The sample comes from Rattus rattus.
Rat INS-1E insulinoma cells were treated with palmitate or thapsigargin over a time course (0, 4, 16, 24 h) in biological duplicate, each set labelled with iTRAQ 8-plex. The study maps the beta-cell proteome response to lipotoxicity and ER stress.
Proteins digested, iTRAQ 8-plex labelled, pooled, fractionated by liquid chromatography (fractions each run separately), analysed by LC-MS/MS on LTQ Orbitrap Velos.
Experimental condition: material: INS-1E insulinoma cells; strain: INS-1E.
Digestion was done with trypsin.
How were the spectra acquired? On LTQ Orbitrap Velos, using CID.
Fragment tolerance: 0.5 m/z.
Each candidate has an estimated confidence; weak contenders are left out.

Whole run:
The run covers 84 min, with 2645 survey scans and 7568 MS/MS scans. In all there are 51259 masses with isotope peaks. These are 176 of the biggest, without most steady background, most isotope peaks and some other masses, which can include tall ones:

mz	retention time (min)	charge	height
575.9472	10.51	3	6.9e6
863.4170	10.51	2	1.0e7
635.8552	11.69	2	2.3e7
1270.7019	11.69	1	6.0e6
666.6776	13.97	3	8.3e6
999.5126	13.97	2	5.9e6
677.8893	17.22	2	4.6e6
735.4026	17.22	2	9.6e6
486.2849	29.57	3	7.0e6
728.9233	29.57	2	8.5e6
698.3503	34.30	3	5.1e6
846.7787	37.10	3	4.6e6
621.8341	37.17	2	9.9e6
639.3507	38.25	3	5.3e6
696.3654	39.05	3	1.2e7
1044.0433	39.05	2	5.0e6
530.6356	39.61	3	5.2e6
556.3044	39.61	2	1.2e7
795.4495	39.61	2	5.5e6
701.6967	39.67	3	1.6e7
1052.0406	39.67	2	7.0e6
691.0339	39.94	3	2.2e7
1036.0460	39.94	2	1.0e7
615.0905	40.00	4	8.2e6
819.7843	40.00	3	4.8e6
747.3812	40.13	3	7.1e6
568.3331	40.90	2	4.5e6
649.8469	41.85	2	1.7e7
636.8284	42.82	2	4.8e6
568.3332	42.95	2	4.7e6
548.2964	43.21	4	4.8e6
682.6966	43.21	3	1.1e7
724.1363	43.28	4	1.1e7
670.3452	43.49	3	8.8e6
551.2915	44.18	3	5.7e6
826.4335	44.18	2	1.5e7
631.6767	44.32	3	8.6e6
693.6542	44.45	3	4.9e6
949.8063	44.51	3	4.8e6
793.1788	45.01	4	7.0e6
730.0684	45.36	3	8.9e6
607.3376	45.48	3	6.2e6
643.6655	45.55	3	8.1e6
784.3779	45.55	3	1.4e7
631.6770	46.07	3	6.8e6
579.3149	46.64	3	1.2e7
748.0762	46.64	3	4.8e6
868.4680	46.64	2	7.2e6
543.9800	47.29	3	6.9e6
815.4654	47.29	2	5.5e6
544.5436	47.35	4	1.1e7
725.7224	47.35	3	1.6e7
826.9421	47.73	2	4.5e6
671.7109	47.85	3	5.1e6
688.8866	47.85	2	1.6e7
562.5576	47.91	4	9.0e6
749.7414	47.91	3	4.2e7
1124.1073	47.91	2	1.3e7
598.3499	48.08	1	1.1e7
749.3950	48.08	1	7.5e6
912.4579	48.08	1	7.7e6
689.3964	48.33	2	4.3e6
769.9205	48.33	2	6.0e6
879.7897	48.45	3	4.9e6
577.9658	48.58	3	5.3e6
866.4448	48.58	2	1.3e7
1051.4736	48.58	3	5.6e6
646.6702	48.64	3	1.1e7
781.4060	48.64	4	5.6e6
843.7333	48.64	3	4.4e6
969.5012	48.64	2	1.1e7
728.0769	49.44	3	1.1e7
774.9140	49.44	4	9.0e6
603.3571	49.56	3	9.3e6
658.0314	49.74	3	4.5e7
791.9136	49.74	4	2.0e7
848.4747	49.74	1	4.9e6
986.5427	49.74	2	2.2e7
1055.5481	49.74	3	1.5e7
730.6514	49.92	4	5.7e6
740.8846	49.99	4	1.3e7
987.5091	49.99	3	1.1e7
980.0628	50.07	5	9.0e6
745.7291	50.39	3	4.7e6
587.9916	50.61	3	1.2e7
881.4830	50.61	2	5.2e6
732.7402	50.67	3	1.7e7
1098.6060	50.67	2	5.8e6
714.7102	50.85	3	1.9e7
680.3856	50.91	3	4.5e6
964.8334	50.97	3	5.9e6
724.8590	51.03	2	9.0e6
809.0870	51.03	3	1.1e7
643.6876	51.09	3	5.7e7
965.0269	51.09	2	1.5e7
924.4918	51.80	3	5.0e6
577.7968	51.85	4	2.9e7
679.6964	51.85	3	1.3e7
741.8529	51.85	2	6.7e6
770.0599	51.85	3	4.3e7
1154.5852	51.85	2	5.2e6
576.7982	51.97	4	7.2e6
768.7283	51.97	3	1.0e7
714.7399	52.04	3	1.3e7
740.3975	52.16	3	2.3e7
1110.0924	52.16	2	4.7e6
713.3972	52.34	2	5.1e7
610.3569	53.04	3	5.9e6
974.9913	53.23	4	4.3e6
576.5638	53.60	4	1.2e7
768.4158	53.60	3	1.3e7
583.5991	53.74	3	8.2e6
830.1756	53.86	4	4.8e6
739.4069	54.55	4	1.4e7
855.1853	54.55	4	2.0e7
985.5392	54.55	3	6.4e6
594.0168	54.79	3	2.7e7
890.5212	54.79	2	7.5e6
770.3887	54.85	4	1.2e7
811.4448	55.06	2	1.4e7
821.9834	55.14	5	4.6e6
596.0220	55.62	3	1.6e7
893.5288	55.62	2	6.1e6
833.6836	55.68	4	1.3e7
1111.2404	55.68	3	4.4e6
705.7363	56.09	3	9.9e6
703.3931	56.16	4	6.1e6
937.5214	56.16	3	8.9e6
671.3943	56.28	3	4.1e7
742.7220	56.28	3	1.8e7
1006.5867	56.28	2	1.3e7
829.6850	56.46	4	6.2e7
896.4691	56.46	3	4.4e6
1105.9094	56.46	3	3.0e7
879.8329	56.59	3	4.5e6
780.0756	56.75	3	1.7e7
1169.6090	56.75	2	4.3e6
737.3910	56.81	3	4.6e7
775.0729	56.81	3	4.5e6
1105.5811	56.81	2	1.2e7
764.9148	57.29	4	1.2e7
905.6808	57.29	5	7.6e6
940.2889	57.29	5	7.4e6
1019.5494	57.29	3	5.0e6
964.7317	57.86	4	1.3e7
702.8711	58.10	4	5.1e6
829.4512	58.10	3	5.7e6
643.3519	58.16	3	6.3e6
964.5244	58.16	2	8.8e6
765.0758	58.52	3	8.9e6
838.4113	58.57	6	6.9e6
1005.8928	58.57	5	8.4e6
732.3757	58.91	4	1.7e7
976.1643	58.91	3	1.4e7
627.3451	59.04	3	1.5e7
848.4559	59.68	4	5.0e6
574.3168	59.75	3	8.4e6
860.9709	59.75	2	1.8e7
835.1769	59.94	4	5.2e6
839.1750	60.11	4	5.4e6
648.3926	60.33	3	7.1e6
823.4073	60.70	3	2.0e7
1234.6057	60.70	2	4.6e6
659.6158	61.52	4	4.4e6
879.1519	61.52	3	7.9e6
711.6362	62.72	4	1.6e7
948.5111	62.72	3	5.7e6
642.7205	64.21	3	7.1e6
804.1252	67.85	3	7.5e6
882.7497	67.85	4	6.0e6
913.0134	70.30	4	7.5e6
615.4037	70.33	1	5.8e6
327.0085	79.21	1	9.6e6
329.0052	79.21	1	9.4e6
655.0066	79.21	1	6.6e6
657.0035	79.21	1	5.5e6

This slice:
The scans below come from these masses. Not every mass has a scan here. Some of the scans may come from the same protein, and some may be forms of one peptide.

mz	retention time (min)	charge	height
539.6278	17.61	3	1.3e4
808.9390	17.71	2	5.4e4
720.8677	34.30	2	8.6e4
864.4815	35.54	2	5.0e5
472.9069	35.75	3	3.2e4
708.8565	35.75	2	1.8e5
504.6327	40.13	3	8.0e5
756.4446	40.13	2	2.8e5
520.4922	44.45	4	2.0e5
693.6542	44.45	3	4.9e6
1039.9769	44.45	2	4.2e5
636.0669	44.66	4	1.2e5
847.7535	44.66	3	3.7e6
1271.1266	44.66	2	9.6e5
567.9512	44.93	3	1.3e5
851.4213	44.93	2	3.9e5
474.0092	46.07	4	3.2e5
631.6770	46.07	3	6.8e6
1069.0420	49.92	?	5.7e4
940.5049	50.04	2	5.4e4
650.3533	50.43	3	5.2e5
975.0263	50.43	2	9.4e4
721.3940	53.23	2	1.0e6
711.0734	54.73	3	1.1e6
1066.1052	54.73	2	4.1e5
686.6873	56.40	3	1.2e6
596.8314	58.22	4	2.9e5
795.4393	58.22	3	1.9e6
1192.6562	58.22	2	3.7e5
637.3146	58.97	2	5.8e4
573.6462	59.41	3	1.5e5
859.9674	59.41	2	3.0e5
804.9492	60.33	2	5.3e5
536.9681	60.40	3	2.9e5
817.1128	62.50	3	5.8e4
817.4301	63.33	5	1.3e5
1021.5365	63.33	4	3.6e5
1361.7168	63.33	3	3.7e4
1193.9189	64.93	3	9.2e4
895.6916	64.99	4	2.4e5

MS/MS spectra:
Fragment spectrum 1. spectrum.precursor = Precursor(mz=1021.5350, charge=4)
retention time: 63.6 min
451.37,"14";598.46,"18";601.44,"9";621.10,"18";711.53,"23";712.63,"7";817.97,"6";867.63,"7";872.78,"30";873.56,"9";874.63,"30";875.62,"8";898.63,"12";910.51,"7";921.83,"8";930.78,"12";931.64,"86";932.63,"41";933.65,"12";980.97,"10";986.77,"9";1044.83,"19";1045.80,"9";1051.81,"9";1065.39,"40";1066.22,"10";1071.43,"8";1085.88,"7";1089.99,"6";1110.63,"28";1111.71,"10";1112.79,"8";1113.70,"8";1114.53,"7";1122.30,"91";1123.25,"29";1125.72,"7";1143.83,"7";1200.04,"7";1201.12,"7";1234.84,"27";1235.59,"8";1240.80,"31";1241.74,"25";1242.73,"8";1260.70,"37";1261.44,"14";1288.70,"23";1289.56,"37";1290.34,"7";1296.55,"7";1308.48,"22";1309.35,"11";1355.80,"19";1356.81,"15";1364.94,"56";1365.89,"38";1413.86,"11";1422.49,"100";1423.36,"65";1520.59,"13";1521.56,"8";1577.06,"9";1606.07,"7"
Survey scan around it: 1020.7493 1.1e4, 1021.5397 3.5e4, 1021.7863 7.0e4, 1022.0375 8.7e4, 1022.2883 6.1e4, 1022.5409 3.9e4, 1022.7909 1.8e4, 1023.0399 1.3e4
Assignments:
mz,ion
451.37,y_1 +K(itraq8)
598.46,y_2 +M(ox)
711.53,y_3 +L
874.63,y_4 +Y
931.64,y_5 +G
1044.83,y_6 +L
1143.83,y_7 +V
1240.80,y_8 +P
621.10,y_8^2
1355.80,y_9 +D
872.78,y_12^2 +QFL
898.63,b_5
1110.63,b_7 +LV
1065.39,b_16^2
1122.30,b_17^2 +N
1234.84,b_19^2 +PQ
1308.48,b_20^2 +F
1364.94,b_21^2 +L
1422.49,b_22^2 +D
1520.59,b_24^2 +PV
1577.06,b_25^2 +L
1125.72,y_7-H2O
712.63,y_3 isotope
875.62,y_4 isotope
932.63,y_5 isotope
1045.80,y_6 isotope
1111.71,b_7 isotope
1241.74,y_8 isotope
1356.81,y_9 isotope
Match: (itraq8)-YTSIELVGEM(ox)SEVVDRNPQFLDPVLGYLM(ox)K(itraq8)
Reliability: high, 99%

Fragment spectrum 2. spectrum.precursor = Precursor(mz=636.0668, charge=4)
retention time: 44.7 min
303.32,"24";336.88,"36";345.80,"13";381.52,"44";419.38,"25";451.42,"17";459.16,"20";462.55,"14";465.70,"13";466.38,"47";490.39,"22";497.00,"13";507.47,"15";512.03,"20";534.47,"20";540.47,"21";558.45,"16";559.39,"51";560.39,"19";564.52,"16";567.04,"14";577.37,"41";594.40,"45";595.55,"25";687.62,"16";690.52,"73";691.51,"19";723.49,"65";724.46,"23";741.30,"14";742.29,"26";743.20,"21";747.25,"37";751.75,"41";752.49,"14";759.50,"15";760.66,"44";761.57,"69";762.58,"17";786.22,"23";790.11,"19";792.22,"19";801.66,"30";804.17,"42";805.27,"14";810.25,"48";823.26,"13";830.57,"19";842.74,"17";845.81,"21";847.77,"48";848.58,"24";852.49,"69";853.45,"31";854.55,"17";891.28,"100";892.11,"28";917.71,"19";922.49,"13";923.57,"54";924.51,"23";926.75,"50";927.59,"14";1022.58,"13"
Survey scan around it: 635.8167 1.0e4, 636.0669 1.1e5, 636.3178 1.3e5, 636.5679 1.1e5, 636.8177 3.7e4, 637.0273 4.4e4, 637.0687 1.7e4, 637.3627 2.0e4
Assignments:
mz,ion
303.32,y_2 +QR
466.38,y_3 +Y
594.40,y_4 +Q
723.49,y_5 +E
852.49,y_6 +E
923.57,y_7 +A
1022.58,y_8 +V
512.03,y_8^2
747.25,y_12^2
804.17,y_13^2 +N
847.77,y_14^2 +S
891.28,y_15^2 +S
926.75,y_16^2 +A
419.38,b_1 +(itraq8)-N
490.39,b_2 +A
577.37,b_3 +S
690.52,b_4 +L
761.57,b_5 +A
760.66,b_12^2
810.25,b_13^2 +V
845.81,b_14^2 +A
559.39,b_3-H2O
830.57,b_6-H2O
687.62,b_11-H2O^2
462.55,y_7^2 or a_2
917.71,y_16-H2O^2 or b_7-H2O
691.51,b_4 isotope
724.46,y_5 isotope
762.58,b_5 isotope
853.45,y_6 isotope
924.51,y_7 isotope
Match: (itraq8)-NASLASSNNDLQVAEEQYQR
Reliability: high, 99%

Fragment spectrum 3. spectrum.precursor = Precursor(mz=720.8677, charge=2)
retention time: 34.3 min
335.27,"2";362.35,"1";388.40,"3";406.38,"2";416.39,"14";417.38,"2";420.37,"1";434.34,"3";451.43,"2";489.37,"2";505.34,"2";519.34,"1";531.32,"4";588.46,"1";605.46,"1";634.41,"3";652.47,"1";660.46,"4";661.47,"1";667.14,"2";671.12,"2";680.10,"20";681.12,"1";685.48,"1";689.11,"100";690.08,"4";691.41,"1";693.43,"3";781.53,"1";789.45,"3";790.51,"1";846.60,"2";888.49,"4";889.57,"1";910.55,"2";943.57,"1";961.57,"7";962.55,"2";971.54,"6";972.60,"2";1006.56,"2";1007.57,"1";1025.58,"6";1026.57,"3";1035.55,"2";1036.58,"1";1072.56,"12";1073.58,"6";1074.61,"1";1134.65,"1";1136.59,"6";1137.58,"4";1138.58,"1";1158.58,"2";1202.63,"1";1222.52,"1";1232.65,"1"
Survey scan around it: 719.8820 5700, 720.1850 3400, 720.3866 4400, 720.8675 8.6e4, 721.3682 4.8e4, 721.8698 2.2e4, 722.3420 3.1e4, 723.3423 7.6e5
Assignments:
mz,ion
416.39,y_3 +LQR
531.32,y_4 +D
660.46,y_5 +E
789.45,y_6 +E
888.49,y_7 +V
1025.58,b_6
634.41,b_3-H2O
417.38,y_3 isotope
661.47,y_5 isotope
790.51,y_6 isotope
889.57,y_7 isotope
1026.57,b_6 isotope
Match: (itraq8)-TM(ox)VEEDLQR
Reliability: fairly high, 90%

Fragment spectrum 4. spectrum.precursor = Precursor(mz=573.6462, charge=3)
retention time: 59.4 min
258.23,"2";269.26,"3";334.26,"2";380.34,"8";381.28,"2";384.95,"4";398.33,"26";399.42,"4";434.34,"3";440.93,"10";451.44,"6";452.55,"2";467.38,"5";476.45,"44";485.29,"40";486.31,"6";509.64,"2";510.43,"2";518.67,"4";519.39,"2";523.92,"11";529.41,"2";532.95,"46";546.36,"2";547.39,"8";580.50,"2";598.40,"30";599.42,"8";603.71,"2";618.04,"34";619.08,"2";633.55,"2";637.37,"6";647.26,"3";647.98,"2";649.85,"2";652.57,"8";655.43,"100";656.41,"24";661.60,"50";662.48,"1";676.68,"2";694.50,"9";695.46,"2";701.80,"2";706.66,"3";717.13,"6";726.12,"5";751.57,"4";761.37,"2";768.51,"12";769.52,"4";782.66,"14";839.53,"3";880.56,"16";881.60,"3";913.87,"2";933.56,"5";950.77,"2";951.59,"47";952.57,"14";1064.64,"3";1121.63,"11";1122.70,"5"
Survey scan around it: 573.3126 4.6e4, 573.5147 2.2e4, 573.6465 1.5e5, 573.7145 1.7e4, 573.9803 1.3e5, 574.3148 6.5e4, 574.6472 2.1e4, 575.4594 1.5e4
Assignments:
mz,ion
269.26,y_2 +LH
398.33,y_3 +E
485.29,y_4 +S
598.40,y_5 +L
655.43,y_6 +G
768.51,y_7 +I
384.95,y_7^2
839.53,y_8 +A
434.34,b_1 +(itraq8)-E
547.39,b_2 +I
694.50,b_3 +F
751.57,b_4 +G
880.56,b_5 +E
440.93,b_5^2
951.59,b_6 +A
476.45,b_6^2
1064.64,b_7 +I
532.95,b_7^2
1121.63,b_8 +G
618.04,b_9^2 +L
661.60,b_10^2 +S
726.12,b_11^2 +E
782.66,b_12^2 +L
380.34,y_3-H2O
637.37,y_6-H2O
933.56,b_6-H2O
523.92,b_7-H2O^2
652.57,b_10-H2O^2
717.13,b_11-H2O^2
519.39,a_2
381.28,y_3-H2O isotope
399.42,y_3 isotope
486.31,y_4 isotope
599.42,y_5 isotope
656.41,y_6 isotope
695.46,b_3 isotope
769.52,y_7 isotope
881.60,b_5 isotope
952.57,b_6 isotope
1122.70,b_8 isotope
Match: (itraq8)-EIFGEAIGLSELH
Reliability: high, 99%

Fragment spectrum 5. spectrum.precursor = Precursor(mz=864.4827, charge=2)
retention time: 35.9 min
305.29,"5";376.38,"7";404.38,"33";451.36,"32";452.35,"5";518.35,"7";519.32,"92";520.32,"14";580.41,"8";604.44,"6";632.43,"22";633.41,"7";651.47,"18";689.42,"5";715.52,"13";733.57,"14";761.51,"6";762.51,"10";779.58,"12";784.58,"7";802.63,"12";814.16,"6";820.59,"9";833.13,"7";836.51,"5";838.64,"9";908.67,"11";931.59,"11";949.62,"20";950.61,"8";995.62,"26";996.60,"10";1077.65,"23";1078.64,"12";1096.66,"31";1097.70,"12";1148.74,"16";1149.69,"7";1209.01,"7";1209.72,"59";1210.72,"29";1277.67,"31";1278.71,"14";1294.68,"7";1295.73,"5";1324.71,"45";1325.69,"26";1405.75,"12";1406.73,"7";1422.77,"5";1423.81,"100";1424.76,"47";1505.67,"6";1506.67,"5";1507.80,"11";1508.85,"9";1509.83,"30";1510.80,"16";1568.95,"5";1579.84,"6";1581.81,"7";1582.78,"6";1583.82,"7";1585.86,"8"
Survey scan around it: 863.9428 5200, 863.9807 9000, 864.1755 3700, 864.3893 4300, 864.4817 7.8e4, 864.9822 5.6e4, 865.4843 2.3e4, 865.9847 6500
Assignments:
mz,ion
451.36,y_1 +K(itraq8)
580.41,y_2 +E
651.47,y_3 +A
779.58,y_4 +Q
908.67,y_5 +E
995.62,y_6 +S
1096.66,y_7 +T
1209.72,y_8 +L
1324.71,y_9 +D
404.38,b_1 +(itraq8)-V
519.32,b_2 +D
632.43,b_3 +L
733.57,b_4 +T
820.59,b_5 +S
949.62,b_6 +E
1077.65,b_7 +Q
1148.74,b_8 +A
1277.67,b_9 +E
761.51,y_4-H2O
762.51,y_4-NH3
715.52,b_4-H2O
802.63,b_5-H2O
931.59,b_6-H2O
376.38,a_1
604.44,a_3
452.35,y_1 isotope
520.32,b_2 isotope
950.61,b_6 isotope
996.60,y_6 isotope
1097.70,y_7 isotope
1149.69,b_8 isotope
1210.72,y_8 isotope
1278.71,b_9 isotope
1325.69,y_9 isotope
Match: (itraq8)-VDLTSEQAEK(itraq8)
Reliability: high, 99%

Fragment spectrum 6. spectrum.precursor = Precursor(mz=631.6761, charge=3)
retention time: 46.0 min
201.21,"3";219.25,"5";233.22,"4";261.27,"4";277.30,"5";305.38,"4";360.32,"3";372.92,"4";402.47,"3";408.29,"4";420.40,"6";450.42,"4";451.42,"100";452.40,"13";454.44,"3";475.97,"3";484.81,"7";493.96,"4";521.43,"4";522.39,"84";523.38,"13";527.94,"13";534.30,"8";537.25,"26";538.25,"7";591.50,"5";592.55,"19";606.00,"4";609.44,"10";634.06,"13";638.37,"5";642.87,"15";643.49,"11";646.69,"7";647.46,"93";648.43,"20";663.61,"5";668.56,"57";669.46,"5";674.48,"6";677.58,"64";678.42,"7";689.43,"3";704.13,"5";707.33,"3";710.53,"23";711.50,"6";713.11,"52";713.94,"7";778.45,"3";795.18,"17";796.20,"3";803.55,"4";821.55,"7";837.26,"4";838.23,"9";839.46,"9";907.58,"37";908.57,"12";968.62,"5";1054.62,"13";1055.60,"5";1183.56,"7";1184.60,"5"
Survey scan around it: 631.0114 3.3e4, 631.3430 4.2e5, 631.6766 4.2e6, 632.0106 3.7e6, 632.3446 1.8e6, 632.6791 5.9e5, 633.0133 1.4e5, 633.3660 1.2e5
Assignments:
mz,ion
451.42,y_1 +K(itraq8)
522.39,y_2 +A
609.44,y_3 +S
305.38,y_3^2
710.53,y_4 +T
839.46,y_5 +E
493.96,y_6^2 +F
534.30,b_2 +(itraq8)-N(deam)N
647.46,b_3 +I
907.58,b_5 +PY
454.44,b_5^2
1054.62,b_6 +F
527.94,b_6^2
1183.56,b_7 +E
592.55,b_7^2
642.87,b_8^2 +T
591.50,y_3-H2O
821.55,y_5-H2O
968.62,y_6-H2O
634.06,b_8-H2O^2
677.58,b_9-H2O^2
713.11,b_10-H2O^2
452.40,y_1 isotope
523.38,y_2 isotope
648.43,b_3 isotope
711.50,y_4 isotope
908.57,b_5 isotope
1055.60,b_6 isotope
1184.60,b_7 isotope
Match: (itraq8)-N(deam)NIPYFETSAK(itraq8)
Reliability: low, 60%
Lower-ranked matches: (itraq8)-NN(deam)IPYFETSAK(itraq8) - low, 40%

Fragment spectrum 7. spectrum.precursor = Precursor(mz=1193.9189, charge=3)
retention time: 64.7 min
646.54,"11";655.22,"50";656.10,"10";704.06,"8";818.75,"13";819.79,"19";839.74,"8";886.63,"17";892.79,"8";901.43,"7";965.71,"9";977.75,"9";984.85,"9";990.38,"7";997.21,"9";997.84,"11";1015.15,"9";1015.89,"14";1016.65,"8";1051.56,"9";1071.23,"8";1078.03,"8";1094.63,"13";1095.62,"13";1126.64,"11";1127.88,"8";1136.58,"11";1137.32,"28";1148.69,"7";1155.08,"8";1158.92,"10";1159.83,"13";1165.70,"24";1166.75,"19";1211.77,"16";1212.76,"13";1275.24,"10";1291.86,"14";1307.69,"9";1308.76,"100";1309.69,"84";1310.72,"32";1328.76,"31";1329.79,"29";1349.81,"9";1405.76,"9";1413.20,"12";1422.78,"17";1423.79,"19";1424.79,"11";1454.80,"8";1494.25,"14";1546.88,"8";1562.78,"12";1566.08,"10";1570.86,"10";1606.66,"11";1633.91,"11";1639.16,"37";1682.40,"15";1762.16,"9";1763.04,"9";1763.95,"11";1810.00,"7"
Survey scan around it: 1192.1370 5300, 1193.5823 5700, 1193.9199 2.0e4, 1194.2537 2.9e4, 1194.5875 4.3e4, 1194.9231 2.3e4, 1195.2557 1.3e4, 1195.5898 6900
Assignments:
mz,ion
886.63,y_5
1211.77,y_8 +PVE
1308.76,y_9 +P
655.22,y_9^2
1422.78,y_10 +N
1126.64,y_17^2
1094.63,b_7
1165.70,b_8 +A
1328.76,b_9 +Y
1562.78,b_11 +SM(ox)
1633.91,b_12 +A
1136.58,b_17^2
1405.76,y_10-NH3
1148.69,b_8-NH3
997.21,b_15-H2O^2
965.71,b_6 or y_14-NH3^2
1166.75,b_8 isotope
1212.76,y_8 isotope
1309.69,y_9 isotope
1329.79,b_9 isotope
1423.79,y_10 isotope
Match: (itraq8)-SALELFEAYSM(ox)AEM(ox)TFNPPVESFNSK(itraq8)
Reliability: high, 99%

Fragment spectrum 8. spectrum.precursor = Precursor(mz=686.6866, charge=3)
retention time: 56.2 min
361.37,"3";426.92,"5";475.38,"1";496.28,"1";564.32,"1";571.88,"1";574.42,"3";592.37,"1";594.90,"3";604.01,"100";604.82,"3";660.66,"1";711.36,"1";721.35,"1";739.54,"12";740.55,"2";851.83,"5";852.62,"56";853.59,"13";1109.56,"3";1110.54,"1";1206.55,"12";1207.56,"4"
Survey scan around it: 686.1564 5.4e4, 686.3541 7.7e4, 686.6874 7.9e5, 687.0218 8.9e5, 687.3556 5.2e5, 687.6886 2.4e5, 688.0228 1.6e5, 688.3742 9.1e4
Assignments:
mz,ion
711.36,y_5
1109.56,y_9
1206.55,y_10 +P
604.01,y_10^2
592.37,b_3 +(itraq8)-SIS
739.54,b_4 +F
852.62,b_5 +I
426.92,b_5^2
594.90,y_10-H2O^2
574.42,b_3-H2O
740.55,b_4 isotope
853.59,b_5 isotope
1110.54,y_9 isotope
1207.56,y_10 isotope
Match: (itraq8)-SISFIPPDGEFELM(ox)R
Reliability: fairly high, 90%

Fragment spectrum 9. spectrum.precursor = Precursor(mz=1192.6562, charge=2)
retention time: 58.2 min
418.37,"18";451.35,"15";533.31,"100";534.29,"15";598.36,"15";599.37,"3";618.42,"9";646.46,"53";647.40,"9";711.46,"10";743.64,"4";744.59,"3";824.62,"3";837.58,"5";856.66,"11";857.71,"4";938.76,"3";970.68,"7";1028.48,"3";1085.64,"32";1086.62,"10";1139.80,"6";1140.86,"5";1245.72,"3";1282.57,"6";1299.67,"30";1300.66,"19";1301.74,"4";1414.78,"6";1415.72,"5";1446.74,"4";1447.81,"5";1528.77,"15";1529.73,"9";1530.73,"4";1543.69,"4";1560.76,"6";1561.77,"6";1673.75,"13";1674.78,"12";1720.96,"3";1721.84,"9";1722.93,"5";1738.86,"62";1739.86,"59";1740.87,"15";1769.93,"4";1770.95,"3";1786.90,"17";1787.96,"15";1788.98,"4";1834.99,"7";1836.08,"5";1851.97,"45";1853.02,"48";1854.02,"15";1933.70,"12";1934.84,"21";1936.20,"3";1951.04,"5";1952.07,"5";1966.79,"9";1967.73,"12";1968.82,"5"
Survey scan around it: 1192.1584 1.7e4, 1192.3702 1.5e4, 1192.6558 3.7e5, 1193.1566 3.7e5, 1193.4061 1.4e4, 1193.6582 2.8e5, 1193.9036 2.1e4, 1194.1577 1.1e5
Assignments:
mz,ion
451.35,y_1 +K(itraq8)
598.36,y_2 +F
711.46,y_3 +L
824.62,y_4 +L
938.76,y_5 +N
1139.80,y_7 +SN
1299.67,y_8 +C(cam)
1414.78,y_9 +D
1528.77,y_10 +N
1738.86,y_12 +PI
1851.97,y_13 +L
418.37,b_1 +(itraq8)-L
533.31,b_2 +D
646.46,b_3 +L
743.64,b_4 +P
856.66,b_5 +I
970.68,b_6 +N
1085.64,b_7 +D
1245.72,b_8 +C(cam)
1446.74,b_10 +SN
1560.76,b_11 +N
1673.75,b_12 +L
1786.90,b_13 +L
1282.57,y_8-NH3
1720.96,y_12-H2O
1721.84,y_12-NH3
1834.99,y_13-NH3
1543.69,b_11-NH3
1769.93,b_13-NH3
618.42,a_3
534.29,b_2 isotope
599.37,y_2 isotope
647.40,b_3 isotope
857.71,b_5 isotope
1086.62,b_7 isotope
1140.86,y_7 isotope
1300.66,y_8 isotope
1415.72,y_9 isotope
1529.73,y_10 isotope
1561.77,b_11 isotope
1674.78,b_12 isotope
1722.93,y_12-NH3 isotope
1739.86,y_12 isotope
1770.95,b_13-NH3 isotope
1787.96,b_13 isotope
1836.08,y_13-NH3 isotope
1853.02,y_13 isotope
Match: (itraq8)-LDLPINDC(cam)SNNLLFK(itraq8)
Reliability: high, 99%

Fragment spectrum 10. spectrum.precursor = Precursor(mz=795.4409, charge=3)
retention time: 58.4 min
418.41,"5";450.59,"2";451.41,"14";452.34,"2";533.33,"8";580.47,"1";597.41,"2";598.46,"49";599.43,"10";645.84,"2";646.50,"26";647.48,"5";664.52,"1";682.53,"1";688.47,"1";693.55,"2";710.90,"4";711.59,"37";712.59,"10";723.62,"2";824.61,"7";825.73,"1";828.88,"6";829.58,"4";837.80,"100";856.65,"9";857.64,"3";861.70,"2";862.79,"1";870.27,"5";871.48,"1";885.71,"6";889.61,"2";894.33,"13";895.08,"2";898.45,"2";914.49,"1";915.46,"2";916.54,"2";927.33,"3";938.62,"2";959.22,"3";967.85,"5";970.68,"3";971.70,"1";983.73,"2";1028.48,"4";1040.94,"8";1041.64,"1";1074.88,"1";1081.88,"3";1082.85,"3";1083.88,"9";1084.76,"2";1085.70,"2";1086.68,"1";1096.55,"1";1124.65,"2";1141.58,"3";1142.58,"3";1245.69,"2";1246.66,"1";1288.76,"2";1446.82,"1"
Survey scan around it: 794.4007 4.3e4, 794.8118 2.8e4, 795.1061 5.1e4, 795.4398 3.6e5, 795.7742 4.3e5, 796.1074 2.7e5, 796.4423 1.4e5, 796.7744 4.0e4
Same neutral mass as scan 9, at another charge and at about the same time. Recurring here: that scan's b_7, b_8, b_10, y_1, y_2, y_3, y_4 and y_5.
Assignments:
mz,ion
451.41,y_1 +K(itraq8)
598.46,y_2 +F
711.59,y_3 +L
824.61,y_4 +L
938.62,y_5 +N
870.27,y_12^2
418.41,b_1 +(itraq8)-L
533.33,b_2 +D
646.50,b_3 +L
856.65,b_5 +PI
970.68,b_6 +N
1085.70,b_7 +D
1245.69,b_8 +C(cam)
1446.82,b_10 +SN
837.80,b_12^2 +NL
894.33,b_13^2 +L
452.34,y_1 isotope
599.43,y_2 isotope
647.48,b_3 isotope
712.59,y_3 isotope
825.73,y_4 isotope
857.64,b_5 isotope
971.70,b_6 isotope
1086.68,b_7 isotope
1246.66,b_8 isotope
Match: (itraq8)-LDLPINDC(cam)SNNLLFK(itraq8)
Reliability: high, 99%

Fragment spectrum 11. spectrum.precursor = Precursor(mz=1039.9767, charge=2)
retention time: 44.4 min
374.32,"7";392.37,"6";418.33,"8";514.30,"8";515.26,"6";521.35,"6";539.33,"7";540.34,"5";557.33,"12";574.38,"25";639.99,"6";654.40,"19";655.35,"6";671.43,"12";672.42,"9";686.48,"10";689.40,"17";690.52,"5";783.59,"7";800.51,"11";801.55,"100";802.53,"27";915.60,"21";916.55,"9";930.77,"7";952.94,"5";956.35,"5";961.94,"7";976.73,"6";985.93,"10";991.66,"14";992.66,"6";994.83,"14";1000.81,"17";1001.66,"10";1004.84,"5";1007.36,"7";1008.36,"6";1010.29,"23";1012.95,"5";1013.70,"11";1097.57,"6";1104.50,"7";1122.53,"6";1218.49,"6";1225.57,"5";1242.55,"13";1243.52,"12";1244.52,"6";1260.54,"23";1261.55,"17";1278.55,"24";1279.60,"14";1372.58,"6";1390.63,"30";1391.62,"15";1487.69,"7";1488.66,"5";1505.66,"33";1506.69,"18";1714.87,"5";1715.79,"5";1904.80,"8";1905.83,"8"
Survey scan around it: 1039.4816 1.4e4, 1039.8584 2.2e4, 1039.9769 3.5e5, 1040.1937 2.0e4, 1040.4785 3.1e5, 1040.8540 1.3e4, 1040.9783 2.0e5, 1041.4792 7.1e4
Assignments:
mz,ion
574.38,y_4
689.40,y_5 +D
1278.55,y_10
639.99,y_10^2
392.37,b_1 +(itraq8)-S
539.33,b_2 +F
686.48,b_3 +F
801.55,b_4 +D
915.60,b_5 +N
1390.63,b_9
1505.66,b_10 +D
1904.80,b_13 +NRE
952.94,b_13^2
557.33,y_4-NH3
671.43,y_5-H2O
1260.54,y_10-H2O
521.35,b_2-H2O
783.59,b_4-H2O
1097.57,b_7-H2O
1372.58,b_9-H2O
1487.69,b_10-H2O
690.52,y_5 isotope
802.53,b_4 isotope
916.55,b_5 isotope
1261.55,y_10-H2O isotope
1279.60,y_10 isotope
1391.62,b_9 isotope
1506.69,b_10 isotope
1905.83,b_13 isotope
Match: (itraq8)-SFFDNISC(cam)DDNRER
Reliability: high, 99%

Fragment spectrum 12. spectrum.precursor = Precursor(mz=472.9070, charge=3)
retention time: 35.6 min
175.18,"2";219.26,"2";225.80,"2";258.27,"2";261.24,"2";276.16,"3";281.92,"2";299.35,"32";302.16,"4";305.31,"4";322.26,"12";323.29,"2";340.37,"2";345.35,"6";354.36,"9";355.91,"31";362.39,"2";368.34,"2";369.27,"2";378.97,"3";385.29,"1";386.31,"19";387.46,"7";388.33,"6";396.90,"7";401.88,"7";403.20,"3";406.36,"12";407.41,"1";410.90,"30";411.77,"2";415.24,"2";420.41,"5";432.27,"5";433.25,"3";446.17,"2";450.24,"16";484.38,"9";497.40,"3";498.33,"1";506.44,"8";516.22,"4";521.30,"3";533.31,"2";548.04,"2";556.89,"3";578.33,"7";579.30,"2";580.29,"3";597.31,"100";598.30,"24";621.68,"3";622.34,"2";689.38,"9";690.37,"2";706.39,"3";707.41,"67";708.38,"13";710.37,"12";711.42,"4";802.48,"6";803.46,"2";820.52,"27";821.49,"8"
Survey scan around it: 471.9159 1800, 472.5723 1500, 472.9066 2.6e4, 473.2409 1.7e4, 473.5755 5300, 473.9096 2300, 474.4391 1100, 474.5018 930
Assignments:
mz,ion
322.26,y_2 +M(ox)R
450.24,y_3 +Q
597.31,y_4 +F
299.35,y_4^2
710.37,y_5 +I
355.91,y_5^2
420.41,y_6^2 +E
506.44,y_8^2 +N(deam)G
406.36,b_1 +(itraq8)-T
521.30,b_2 +N(deam)
578.33,b_3 +G
707.41,b_4 +E
354.36,b_4^2
820.52,b_5 +I
410.90,b_5^2
484.38,b_6^2 +F
432.27,y_3-H2O
580.29,y_4-NH3
689.38,b_4-H2O
802.48,b_5-H2O
407.41,b_1 isotope
579.30,b_3 isotope
598.30,y_4 isotope
708.38,b_4 isotope
711.42,y_5 isotope
Match: (itraq8)-TN(deam)GEIFQM(ox)R
Reliability: high, 98%

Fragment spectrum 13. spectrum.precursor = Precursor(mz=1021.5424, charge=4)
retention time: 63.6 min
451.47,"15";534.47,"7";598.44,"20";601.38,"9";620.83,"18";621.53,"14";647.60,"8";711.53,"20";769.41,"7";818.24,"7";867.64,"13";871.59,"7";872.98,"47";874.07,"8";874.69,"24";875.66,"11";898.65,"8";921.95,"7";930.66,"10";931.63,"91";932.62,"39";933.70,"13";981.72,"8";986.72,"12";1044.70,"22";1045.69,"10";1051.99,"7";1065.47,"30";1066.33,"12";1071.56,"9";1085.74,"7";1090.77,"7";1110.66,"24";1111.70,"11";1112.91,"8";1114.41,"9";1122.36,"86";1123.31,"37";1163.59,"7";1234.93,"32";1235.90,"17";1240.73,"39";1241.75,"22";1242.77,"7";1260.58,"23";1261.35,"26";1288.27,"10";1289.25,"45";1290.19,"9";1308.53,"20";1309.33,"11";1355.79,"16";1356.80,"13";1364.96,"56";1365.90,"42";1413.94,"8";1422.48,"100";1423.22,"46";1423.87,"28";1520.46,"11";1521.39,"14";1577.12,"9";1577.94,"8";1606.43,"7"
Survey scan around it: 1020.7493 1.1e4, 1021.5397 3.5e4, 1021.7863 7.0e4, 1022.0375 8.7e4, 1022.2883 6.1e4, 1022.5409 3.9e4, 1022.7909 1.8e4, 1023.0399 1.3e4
Same precursor as scan 1 and at about the same time. Shared peaks include that scan's y_1, y_2, y_3, y_4, y_5, y_6, y_8 and y_9.
Assignments:
mz,ion
451.47,y_1 +K(itraq8)
598.44,y_2 +M(ox)
711.53,y_3 +L
874.69,y_4 +Y
931.63,y_5 +G
1044.70,y_6 +L
1240.73,y_8 +PV
1355.79,y_9 +D
1163.59,y_17^2
769.41,b_4
898.65,b_5 +E
1110.66,b_7 +LV
1065.47,b_16^2
1122.36,b_17^2 +N
1234.93,b_19^2 +PQ
1308.53,b_20^2 +F
1364.96,b_21^2 +L
1422.48,b_22^2 +D
1520.46,b_24^2 +PV
1577.12,b_25^2 +L
875.66,y_4 isotope
932.62,y_5 isotope
1045.69,y_6 isotope
1111.70,b_7 isotope
1241.75,y_8 isotope
1356.80,y_9 isotope
Match: (itraq8)-YTSIELVGEM(ox)SEVVDRNPQFLDPVLGYLM(ox)K(itraq8)
Reliability: fairly high, 90%

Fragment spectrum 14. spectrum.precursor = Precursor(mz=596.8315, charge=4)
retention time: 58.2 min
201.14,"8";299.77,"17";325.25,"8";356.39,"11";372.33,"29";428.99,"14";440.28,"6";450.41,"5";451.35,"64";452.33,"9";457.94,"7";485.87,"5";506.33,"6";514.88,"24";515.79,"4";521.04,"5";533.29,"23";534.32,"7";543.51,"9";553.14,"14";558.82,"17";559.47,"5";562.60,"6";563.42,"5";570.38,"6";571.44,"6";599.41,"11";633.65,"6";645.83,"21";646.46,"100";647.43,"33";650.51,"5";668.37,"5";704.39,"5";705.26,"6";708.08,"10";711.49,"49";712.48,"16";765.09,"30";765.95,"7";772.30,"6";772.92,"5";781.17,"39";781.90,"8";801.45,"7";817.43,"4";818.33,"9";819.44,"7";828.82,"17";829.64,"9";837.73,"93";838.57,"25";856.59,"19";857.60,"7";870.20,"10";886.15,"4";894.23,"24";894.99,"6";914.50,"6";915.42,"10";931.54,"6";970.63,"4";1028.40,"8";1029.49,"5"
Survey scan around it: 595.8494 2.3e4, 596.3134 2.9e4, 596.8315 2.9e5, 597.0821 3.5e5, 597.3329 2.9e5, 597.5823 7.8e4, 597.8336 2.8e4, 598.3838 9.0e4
The same neutral mass as scan 9, in a different charge state and at about the same time. Recurring here: scan 9's b_2, b_3, b_5, b_6, y_1 and y_3.
Assignments:
mz,ion
451.35,y_1 +K(itraq8)
299.77,y_2^2 +F
711.49,y_3 +L
356.39,y_3^2
570.38,y_7^2
650.51,y_8^2 +C(cam)
708.08,y_9^2 +D
765.09,y_10^2 +N
870.20,y_12^2 +PI
533.29,b_2 +(itraq8)-LD
646.46,b_3 +L
372.33,b_4^2 +P
856.59,b_5 +I
428.99,b_5^2
970.63,b_6 +N
543.51,b_7^2 +D
781.17,b_11^2
837.73,b_12^2 +L
894.23,b_13^2 +L
452.33,y_1 isotope
647.43,b_3 isotope
712.48,y_3 isotope
857.60,b_5 isotope
Match: (itraq8)-LDLPINDC(cam)SNNLLFK(itraq8)
Reliability: high, 99%

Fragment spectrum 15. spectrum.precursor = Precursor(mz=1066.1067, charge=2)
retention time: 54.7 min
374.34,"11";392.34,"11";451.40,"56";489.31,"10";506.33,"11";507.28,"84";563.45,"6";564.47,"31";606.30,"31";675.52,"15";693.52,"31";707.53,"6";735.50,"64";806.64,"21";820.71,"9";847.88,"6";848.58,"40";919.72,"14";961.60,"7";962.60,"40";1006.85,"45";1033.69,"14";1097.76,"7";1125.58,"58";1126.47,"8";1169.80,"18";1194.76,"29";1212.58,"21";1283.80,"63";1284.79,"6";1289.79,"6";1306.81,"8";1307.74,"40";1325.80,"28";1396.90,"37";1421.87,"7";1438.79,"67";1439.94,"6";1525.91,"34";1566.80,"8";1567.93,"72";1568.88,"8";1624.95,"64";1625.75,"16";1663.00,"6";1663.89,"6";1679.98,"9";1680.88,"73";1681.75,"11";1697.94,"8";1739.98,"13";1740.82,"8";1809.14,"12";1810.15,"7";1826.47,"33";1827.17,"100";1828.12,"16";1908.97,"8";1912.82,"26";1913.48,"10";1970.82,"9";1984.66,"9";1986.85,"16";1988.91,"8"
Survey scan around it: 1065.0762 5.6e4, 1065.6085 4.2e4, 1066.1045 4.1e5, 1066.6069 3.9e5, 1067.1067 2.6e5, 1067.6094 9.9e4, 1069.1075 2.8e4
Assignments:
mz,ion
451.40,y_1 +K(itraq8)
564.47,y_2 +I
693.52,y_3 +E
806.64,y_4 +I
919.72,y_5 +L
1006.85,y_6 +S
1169.80,y_7 +Y
1283.80,y_8 +N
1396.90,y_9 +I
1525.91,y_10 +E
1624.95,y_11 +V
1739.98,y_12 +D
392.34,b_1 +(itraq8)-S
507.28,b_2 +D
606.30,b_3 +V
735.50,b_4 +E
848.58,b_5 +I
962.60,b_6 +N
1125.58,b_7 +Y
1212.58,b_8 +S
1325.80,b_9 +L
1438.79,b_10 +I
1567.93,b_11 +E
1680.88,b_12 +I
675.52,y_3-H2O
489.31,b_2-H2O
1194.76,b_8-H2O
1307.74,b_9-H2O
1421.87,b_10-NH3
1663.00,b_12-H2O
707.53,a_4
820.71,a_5
1097.76,a_7
1126.47,b_7 isotope
1284.79,y_8 isotope
1439.94,b_10 isotope
1568.88,b_11 isotope
1625.75,y_11 isotope
1681.75,b_12 isotope
1740.82,y_12 isotope
Match: (itraq8)-SDVEINYSLIEIK(itraq8)
Reliability: high, 99%

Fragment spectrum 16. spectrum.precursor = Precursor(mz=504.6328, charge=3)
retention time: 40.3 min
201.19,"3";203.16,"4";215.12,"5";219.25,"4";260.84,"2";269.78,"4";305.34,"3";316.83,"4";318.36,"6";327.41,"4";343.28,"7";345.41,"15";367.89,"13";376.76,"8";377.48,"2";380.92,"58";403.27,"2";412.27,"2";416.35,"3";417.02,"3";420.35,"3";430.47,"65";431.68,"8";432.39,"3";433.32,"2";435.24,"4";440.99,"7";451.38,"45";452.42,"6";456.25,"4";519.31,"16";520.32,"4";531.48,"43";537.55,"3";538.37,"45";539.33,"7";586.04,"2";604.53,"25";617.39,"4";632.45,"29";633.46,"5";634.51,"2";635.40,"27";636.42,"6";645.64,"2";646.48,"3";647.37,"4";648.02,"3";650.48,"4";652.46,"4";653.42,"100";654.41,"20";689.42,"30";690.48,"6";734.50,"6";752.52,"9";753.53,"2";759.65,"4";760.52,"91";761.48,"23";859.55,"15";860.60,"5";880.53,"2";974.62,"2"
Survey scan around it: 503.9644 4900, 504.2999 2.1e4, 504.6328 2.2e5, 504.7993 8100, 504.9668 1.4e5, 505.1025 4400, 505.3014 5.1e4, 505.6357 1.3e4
Assignments:
mz,ion
451.38,y_1 +K(itraq8)
538.37,y_2 +S
653.42,y_3 +D
752.52,y_4 +V
376.76,y_4^2
412.27,y_5^2 +A
880.53,y_6 +G
440.99,y_6^2
420.35,b_1 +(itraq8)-D
519.31,b_2 +V
632.45,b_3 +I
689.42,b_4 +G
345.41,b_4^2
760.52,b_5 +A
380.92,b_5^2
859.55,b_6 +V
430.47,b_6^2
974.62,b_7 +D
531.48,b_8^2 +S
635.40,y_3-H2O
734.50,y_4-H2O
367.89,y_4-H2O^2
604.53,a_3
452.42,y_1 isotope
539.33,y_2 isotope
633.46,b_3 isotope
654.41,y_3 isotope
690.48,b_4 isotope
753.53,y_4 isotope
761.48,b_5 isotope
860.60,b_6 isotope
Match: (itraq8)-DVIGAVDSK(itraq8)
Reliability: high, 99%

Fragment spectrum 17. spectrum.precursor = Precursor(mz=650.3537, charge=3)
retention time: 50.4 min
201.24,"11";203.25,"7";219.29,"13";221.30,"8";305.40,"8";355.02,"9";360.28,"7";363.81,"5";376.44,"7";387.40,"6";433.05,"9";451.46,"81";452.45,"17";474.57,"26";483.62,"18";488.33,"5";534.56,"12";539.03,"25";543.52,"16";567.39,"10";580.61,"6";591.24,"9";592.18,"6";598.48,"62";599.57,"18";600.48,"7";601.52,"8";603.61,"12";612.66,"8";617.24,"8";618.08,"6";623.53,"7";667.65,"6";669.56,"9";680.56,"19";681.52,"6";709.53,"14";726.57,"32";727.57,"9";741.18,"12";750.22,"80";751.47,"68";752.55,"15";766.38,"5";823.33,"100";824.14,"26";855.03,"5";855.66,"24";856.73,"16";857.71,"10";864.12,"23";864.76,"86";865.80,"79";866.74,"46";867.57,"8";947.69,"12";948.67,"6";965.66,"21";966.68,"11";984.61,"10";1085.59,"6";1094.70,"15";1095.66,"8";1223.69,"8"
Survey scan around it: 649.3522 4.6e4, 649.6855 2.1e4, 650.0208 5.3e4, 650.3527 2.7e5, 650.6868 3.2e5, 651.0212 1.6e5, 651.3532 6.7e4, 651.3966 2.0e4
Assignments:
mz,ion
451.46,y_1 +K(itraq8)
598.48,y_2 +M(ox)
726.57,y_3 +Q
363.81,y_3^2
855.66,y_4 +E
984.61,y_5 +E
1085.59,y_6 +T
543.52,y_6^2
567.39,b_2 +(itraq8)-FD
680.56,b_3 +L
751.47,b_4 +A
376.44,b_4^2
864.76,b_5 +L
433.05,b_5^2
965.66,b_6 +T
483.62,b_6^2
1094.70,b_7 +E
1223.69,b_8 +E
612.66,b_8^2
750.22,b_10^2 +QM(ox)
709.53,y_3-NH3
534.56,y_6-H2O^2
947.69,b_6-H2O
474.57,b_6-H2O^2
539.03,b_7-H2O^2
603.61,b_8-H2O^2
667.65,b_9-H2O^2
741.18,b_10-H2O^2 or y_10-NH3^2
599.57,y_2 isotope
681.52,b_3 isotope
727.57,y_3 isotope
752.55,b_4 isotope
856.73,y_4 isotope
948.67,b_6-H2O isotope
966.68,b_6 isotope
1095.66,b_7 isotope
Match: (itraq8)-FDLALTEEQM(ox)K(itraq8)
Reliability: high, 99%

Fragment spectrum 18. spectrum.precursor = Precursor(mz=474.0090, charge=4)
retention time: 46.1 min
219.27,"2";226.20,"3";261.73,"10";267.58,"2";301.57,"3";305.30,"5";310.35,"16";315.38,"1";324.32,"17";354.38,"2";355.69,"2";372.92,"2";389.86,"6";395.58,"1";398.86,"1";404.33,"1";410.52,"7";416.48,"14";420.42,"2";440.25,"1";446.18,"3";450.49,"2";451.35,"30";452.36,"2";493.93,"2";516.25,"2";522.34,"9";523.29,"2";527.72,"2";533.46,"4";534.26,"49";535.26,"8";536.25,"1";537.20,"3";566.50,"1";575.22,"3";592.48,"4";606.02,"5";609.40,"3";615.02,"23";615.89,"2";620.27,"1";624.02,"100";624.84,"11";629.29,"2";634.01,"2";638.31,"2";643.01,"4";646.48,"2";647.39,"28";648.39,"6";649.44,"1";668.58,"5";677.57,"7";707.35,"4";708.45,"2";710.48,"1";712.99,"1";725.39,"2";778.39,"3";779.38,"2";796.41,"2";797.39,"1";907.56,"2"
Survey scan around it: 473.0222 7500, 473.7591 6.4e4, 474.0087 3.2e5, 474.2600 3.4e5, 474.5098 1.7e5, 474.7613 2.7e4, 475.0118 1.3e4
Assignments:
mz,ion
451.35,y_1 +K(itraq8)
226.20,y_1^2
522.34,y_2 +A
261.73,y_2^2
609.40,y_3 +S
305.30,y_3^2
420.42,y_5^2 +ET
493.93,y_6^2 +F
575.22,y_7^2 +Y
624.02,y_8^2 +P
534.26,b_2 +(itraq8)-NN(deam)
647.39,b_3 +I
324.32,b_3^2
643.01,b_8^2
615.02,y_8-H2O^2
516.25,b_2-H2O
629.29,b_3-H2O
452.36,y_1 isotope
523.29,y_2 isotope
535.26,b_2 isotope
648.39,b_3 isotope
Match: (itraq8)-NN(deam)IPYFETSAK(itraq8)
Reliability: low, 50%
Lower-ranked matches: (itraq8)-N(deam)NIPYFETSAK(itraq8) - low, 45%

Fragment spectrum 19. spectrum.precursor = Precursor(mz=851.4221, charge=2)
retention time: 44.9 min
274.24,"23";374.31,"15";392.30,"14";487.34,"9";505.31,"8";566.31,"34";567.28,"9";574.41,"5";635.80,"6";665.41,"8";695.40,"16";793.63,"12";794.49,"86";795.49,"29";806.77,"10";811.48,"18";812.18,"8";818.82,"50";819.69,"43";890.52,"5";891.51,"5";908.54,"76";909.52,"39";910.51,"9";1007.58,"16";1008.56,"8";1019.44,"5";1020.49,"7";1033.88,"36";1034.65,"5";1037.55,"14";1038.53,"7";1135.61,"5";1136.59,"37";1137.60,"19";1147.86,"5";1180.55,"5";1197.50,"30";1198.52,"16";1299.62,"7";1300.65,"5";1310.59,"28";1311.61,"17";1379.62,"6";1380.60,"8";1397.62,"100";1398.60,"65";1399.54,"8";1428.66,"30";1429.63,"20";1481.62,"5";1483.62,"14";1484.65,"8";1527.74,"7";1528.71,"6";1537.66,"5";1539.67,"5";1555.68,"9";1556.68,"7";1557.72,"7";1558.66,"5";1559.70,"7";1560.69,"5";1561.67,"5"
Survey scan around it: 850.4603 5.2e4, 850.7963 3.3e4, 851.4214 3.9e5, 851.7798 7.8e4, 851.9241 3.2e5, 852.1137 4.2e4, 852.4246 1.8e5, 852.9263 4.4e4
Assignments:
mz,ion
274.24,y_2 +VR
566.31,y_4 +YE
695.40,y_5 +E
794.49,y_6 +V
909.52,y_7 +D
1037.55,y_8 +Q
1197.50,y_9 +C(cam)
1310.59,y_10 +L
392.30,b_1 +(itraq8)-S
505.31,b_2 +L
665.41,b_3 +C(cam)
793.63,b_4 +Q
908.54,b_5 +D
1007.58,b_6 +V
1136.59,b_7 +E
1299.62,b_8 +Y
1428.66,b_9 +E
1527.74,b_10 +V
1019.44,y_8-H2O
1020.49,y_8-NH3
1180.55,y_9-NH3
487.34,b_2-H2O
890.52,b_5-H2O
567.28,y_4 isotope
795.49,y_6 isotope
910.51,y_7 isotope
1008.56,b_6 isotope
1038.53,y_8 isotope
1137.60,b_7 isotope
1198.52,y_9 isotope
1300.65,b_8 isotope
1311.61,y_10 isotope
1429.63,b_9 isotope
1528.71,b_10 isotope
Match: (itraq8)-SLC(cam)QDVEYEVR
Reliability: high, 99%

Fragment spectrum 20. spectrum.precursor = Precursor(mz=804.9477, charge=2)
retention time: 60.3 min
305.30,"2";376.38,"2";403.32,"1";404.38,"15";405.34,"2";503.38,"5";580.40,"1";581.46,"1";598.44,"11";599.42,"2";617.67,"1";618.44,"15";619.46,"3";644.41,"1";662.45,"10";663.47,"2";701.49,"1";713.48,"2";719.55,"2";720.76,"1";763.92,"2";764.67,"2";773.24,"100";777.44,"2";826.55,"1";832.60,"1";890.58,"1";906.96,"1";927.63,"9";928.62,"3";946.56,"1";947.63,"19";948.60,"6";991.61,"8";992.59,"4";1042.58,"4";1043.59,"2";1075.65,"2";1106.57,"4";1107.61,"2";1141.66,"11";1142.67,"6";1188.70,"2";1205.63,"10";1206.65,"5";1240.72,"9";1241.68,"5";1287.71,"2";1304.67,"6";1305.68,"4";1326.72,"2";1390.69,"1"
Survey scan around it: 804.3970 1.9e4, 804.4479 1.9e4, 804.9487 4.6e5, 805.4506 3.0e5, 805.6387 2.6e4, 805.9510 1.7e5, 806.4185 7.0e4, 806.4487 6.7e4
Assignments:
mz,ion
662.45,y_5
777.44,y_6 +D
991.61,y_8 +TI
1106.57,y_9 +D
1205.63,y_10 +V
404.38,b_1 +(itraq8)-V
503.38,b_2 +V
618.44,b_3 +D
832.60,b_5 +TI
947.63,b_6 +D
1075.65,b_7 +Q
1287.71,b_9 +LV
701.49,b_4-H2O
376.38,a_1
405.34,b_1 isotope
619.46,b_3 isotope
663.47,y_5 isotope
948.60,b_6 isotope
992.59,y_8 isotope
1107.61,y_9 isotope
1206.65,y_10 isotope
Match: (itraq8)-VVDTIDQLVM(ox)R
Reliability: high, 99%

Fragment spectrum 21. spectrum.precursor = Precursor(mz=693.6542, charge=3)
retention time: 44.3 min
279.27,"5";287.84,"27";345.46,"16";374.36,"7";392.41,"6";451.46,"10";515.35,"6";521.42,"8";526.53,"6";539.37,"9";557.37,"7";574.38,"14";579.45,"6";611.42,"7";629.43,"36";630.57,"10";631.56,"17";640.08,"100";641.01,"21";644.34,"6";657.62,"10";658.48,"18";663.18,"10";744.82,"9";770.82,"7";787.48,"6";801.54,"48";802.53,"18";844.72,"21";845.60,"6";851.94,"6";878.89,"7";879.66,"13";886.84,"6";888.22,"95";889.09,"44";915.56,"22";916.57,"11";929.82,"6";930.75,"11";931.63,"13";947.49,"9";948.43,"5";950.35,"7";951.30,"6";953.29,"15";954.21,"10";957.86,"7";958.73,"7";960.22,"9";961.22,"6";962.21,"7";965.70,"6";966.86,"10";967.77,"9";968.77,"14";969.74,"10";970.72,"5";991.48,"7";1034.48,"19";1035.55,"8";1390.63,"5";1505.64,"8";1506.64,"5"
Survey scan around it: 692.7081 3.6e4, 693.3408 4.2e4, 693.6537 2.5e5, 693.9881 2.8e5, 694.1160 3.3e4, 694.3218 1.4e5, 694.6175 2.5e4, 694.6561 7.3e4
The same neutral mass as scan 11, at another charge and at about the same time. The peaks in common include that scan's b_2, b_4, b_5, b_9, b_10, b_13^2, y_4 and y_10^2.
Assignments:
mz,ion
574.38,y_4
287.84,y_4^2
526.53,y_8^2
640.08,y_10^2 +NI
770.82,y_12^2 +FD
844.72,y_13^2 +F
392.41,b_1 +(itraq8)-S
539.37,b_2 +F
801.54,b_4 +FD
915.56,b_5 +N
1390.63,b_9
1505.64,b_10 +D
888.22,b_12^2 +NR
953.29,b_13^2 +E
787.48,y_6-NH3
947.49,y_7-NH3
1034.48,y_8-NH3
521.42,b_2-H2O
629.43,b_8-H2O^2
879.66,b_12-H2O^2
658.48,a_3
345.46,y_5^2 or y_8-H2O^3
802.53,b_4 isotope
916.57,b_5 isotope
948.43,y_7-NH3 isotope
1035.55,y_8-NH3 isotope
1506.64,b_10 isotope
Match: (itraq8)-SFFDNISC(cam)DDNRER
Reliability: high, 99%

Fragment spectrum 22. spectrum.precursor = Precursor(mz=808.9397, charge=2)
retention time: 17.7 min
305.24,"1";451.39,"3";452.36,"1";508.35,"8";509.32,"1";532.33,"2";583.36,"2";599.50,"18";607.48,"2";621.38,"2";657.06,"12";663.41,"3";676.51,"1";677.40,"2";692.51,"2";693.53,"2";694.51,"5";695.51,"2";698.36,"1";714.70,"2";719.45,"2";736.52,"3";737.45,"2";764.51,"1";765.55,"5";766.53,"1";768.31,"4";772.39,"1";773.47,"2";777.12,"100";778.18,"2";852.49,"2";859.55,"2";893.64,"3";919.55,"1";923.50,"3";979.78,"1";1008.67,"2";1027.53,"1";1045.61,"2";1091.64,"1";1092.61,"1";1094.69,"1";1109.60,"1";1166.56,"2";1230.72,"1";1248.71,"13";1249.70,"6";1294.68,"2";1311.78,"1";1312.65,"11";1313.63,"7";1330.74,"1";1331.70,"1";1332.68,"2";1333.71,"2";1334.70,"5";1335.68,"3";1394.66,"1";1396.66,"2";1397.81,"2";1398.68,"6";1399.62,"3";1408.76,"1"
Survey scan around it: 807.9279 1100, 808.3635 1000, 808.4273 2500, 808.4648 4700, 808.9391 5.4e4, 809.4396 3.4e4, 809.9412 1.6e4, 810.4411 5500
Assignments:
mz,ion
451.39,y_1 +K(itraq8)
508.35,y_2 +G
607.48,y_3 +V
694.51,y_4 +S
765.55,y_5 +A
599.50,y_6^2 +K(itraq8)
657.06,y_7^2 +D
852.49,b_4
923.50,b_5 +A
677.40,y_4-NH3
452.36,y_1 isotope
509.32,y_2 isotope
695.51,y_4 isotope
766.53,y_5 isotope
Match: (ac)-M(ox)DDK(itraq8)ASVGK(itraq8)
Reliability: high, 99%

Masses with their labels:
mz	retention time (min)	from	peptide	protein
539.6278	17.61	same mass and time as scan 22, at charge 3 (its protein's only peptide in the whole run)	(ac)-M(ox)DDK(itraq8)ASVGK(itraq8)	Rabgap1 (rests on one peptide)
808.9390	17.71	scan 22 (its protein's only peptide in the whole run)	(ac)-M(ox)DDK(itraq8)ASVGK(itraq8)	Rabgap1 (rests on one peptide)
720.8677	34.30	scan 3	(itraq8)-TM(ox)VEEDLQR	Golga3
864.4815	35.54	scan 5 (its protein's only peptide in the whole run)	(itraq8)-VDLTSEQAEK(itraq8)	Fam98b (rests on one peptide)
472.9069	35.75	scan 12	(itraq8)-TN(deam)GEIFQM(ox)R	Anxa10
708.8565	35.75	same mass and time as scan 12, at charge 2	(itraq8)-TN(deam)GEIFQM(ox)R	Anxa10
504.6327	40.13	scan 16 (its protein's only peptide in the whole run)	(itraq8)-DVIGAVDSK(itraq8)	Akap13 (rests on one peptide)
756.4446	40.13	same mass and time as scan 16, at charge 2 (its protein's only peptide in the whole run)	(itraq8)-DVIGAVDSK(itraq8)	Akap13 (rests on one peptide)
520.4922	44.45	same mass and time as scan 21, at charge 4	(itraq8)-SFFDNISC(cam)DDNRER	Lsm14a
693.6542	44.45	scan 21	(itraq8)-SFFDNISC(cam)DDNRER	Lsm14a
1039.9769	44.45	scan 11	(itraq8)-SFFDNISC(cam)DDNRER	Lsm14a
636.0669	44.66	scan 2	(itraq8)-NASLASSNNDLQVAEEQYQR	Golga3
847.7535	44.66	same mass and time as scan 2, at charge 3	(itraq8)-NASLASSNNDLQVAEEQYQR	Golga3
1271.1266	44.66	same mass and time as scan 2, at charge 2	(itraq8)-NASLASSNNDLQVAEEQYQR	Golga3
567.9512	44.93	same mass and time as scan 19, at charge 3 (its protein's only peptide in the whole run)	(itraq8)-SLC(cam)QDVEYEVR	Ppp4r4 (rests on one peptide)
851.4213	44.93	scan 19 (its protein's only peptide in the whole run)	(itraq8)-SLC(cam)QDVEYEVR	Ppp4r4 (rests on one peptide)
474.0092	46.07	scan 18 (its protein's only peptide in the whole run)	(itraq8)-NN(deam)IPYFETSAK(itraq8) (site uncertain)	Rab7a (rests on one peptide)
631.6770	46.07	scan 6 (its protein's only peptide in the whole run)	(itraq8)-N(deam)NIPYFETSAK(itraq8) (site uncertain)	Rab7a (rests on one peptide)
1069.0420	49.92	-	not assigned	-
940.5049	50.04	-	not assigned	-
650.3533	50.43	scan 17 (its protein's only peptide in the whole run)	(itraq8)-FDLALTEEQM(ox)K(itraq8)	Mrpl19 (rests on one peptide)
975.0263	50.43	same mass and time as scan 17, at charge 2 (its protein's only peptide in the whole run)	(itraq8)-FDLALTEEQM(ox)K(itraq8)	Mrpl19 (rests on one peptide)
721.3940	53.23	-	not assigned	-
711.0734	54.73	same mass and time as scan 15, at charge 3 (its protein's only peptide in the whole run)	(itraq8)-SDVEINYSLIEIK(itraq8)	Nomo1 (rests on one peptide)
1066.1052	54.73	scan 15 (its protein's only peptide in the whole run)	(itraq8)-SDVEINYSLIEIK(itraq8)	Nomo1 (rests on one peptide)
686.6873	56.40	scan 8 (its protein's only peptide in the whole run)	(itraq8)-SISFIPPDGEFELM(ox)R	Ap2m1 (rests on one peptide)
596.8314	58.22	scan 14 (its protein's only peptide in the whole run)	(itraq8)-LDLPINDC(cam)SNNLLFK(itraq8)	Ctps2 (rests on one peptide)
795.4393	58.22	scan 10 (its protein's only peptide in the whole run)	(itraq8)-LDLPINDC(cam)SNNLLFK(itraq8)	Ctps2 (rests on one peptide)
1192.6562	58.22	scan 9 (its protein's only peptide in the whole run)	(itraq8)-LDLPINDC(cam)SNNLLFK(itraq8)	Ctps2 (rests on one peptide)
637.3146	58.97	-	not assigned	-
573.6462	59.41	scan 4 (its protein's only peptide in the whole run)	(itraq8)-EIFGEAIGLSELH	Zcchc12 (rests on one peptide)
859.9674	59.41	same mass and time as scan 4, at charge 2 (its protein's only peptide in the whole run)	(itraq8)-EIFGEAIGLSELH	Zcchc12 (rests on one peptide)
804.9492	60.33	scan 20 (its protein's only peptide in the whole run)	(itraq8)-VVDTIDQLVM(ox)R	Sugp2 (rests on one peptide)
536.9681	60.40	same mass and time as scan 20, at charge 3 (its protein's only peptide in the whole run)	(itraq8)-VVDTIDQLVM(ox)R	Sugp2 (rests on one peptide)
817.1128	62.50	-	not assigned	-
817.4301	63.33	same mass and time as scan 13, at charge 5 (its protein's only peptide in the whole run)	(itraq8)-YTSIELVGEM(ox)SEVVDRNPQFLDPVLGYLM(ox)K(itraq8)	Tnpo3 (rests on one peptide)
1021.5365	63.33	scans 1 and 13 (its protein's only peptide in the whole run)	(itraq8)-YTSIELVGEM(ox)SEVVDRNPQFLDPVLGYLM(ox)K(itraq8)	Tnpo3 (rests on one peptide)
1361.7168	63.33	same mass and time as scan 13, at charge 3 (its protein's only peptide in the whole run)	(itraq8)-YTSIELVGEM(ox)SEVVDRNPQFLDPVLGYLM(ox)K(itraq8)	Tnpo3 (rests on one peptide)
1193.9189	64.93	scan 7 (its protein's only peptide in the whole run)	(itraq8)-SALELFEAYSM(ox)AEM(ox)TFNPPVESFNSK(itraq8)	Noc3l (rests on one peptide)
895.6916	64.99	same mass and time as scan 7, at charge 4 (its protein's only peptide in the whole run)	(itraq8)-SALELFEAYSM(ox)AEM(ox)TFNPPVESFNSK(itraq8)	Noc3l (rests on one peptide)

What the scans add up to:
- Scans 2 and 3: 2 peptides of Golgin A3 (Golga3, D3ZLD5, Rattus norvegicus). These scans cover residues 491-510 and 660-668 of its 1487 residues.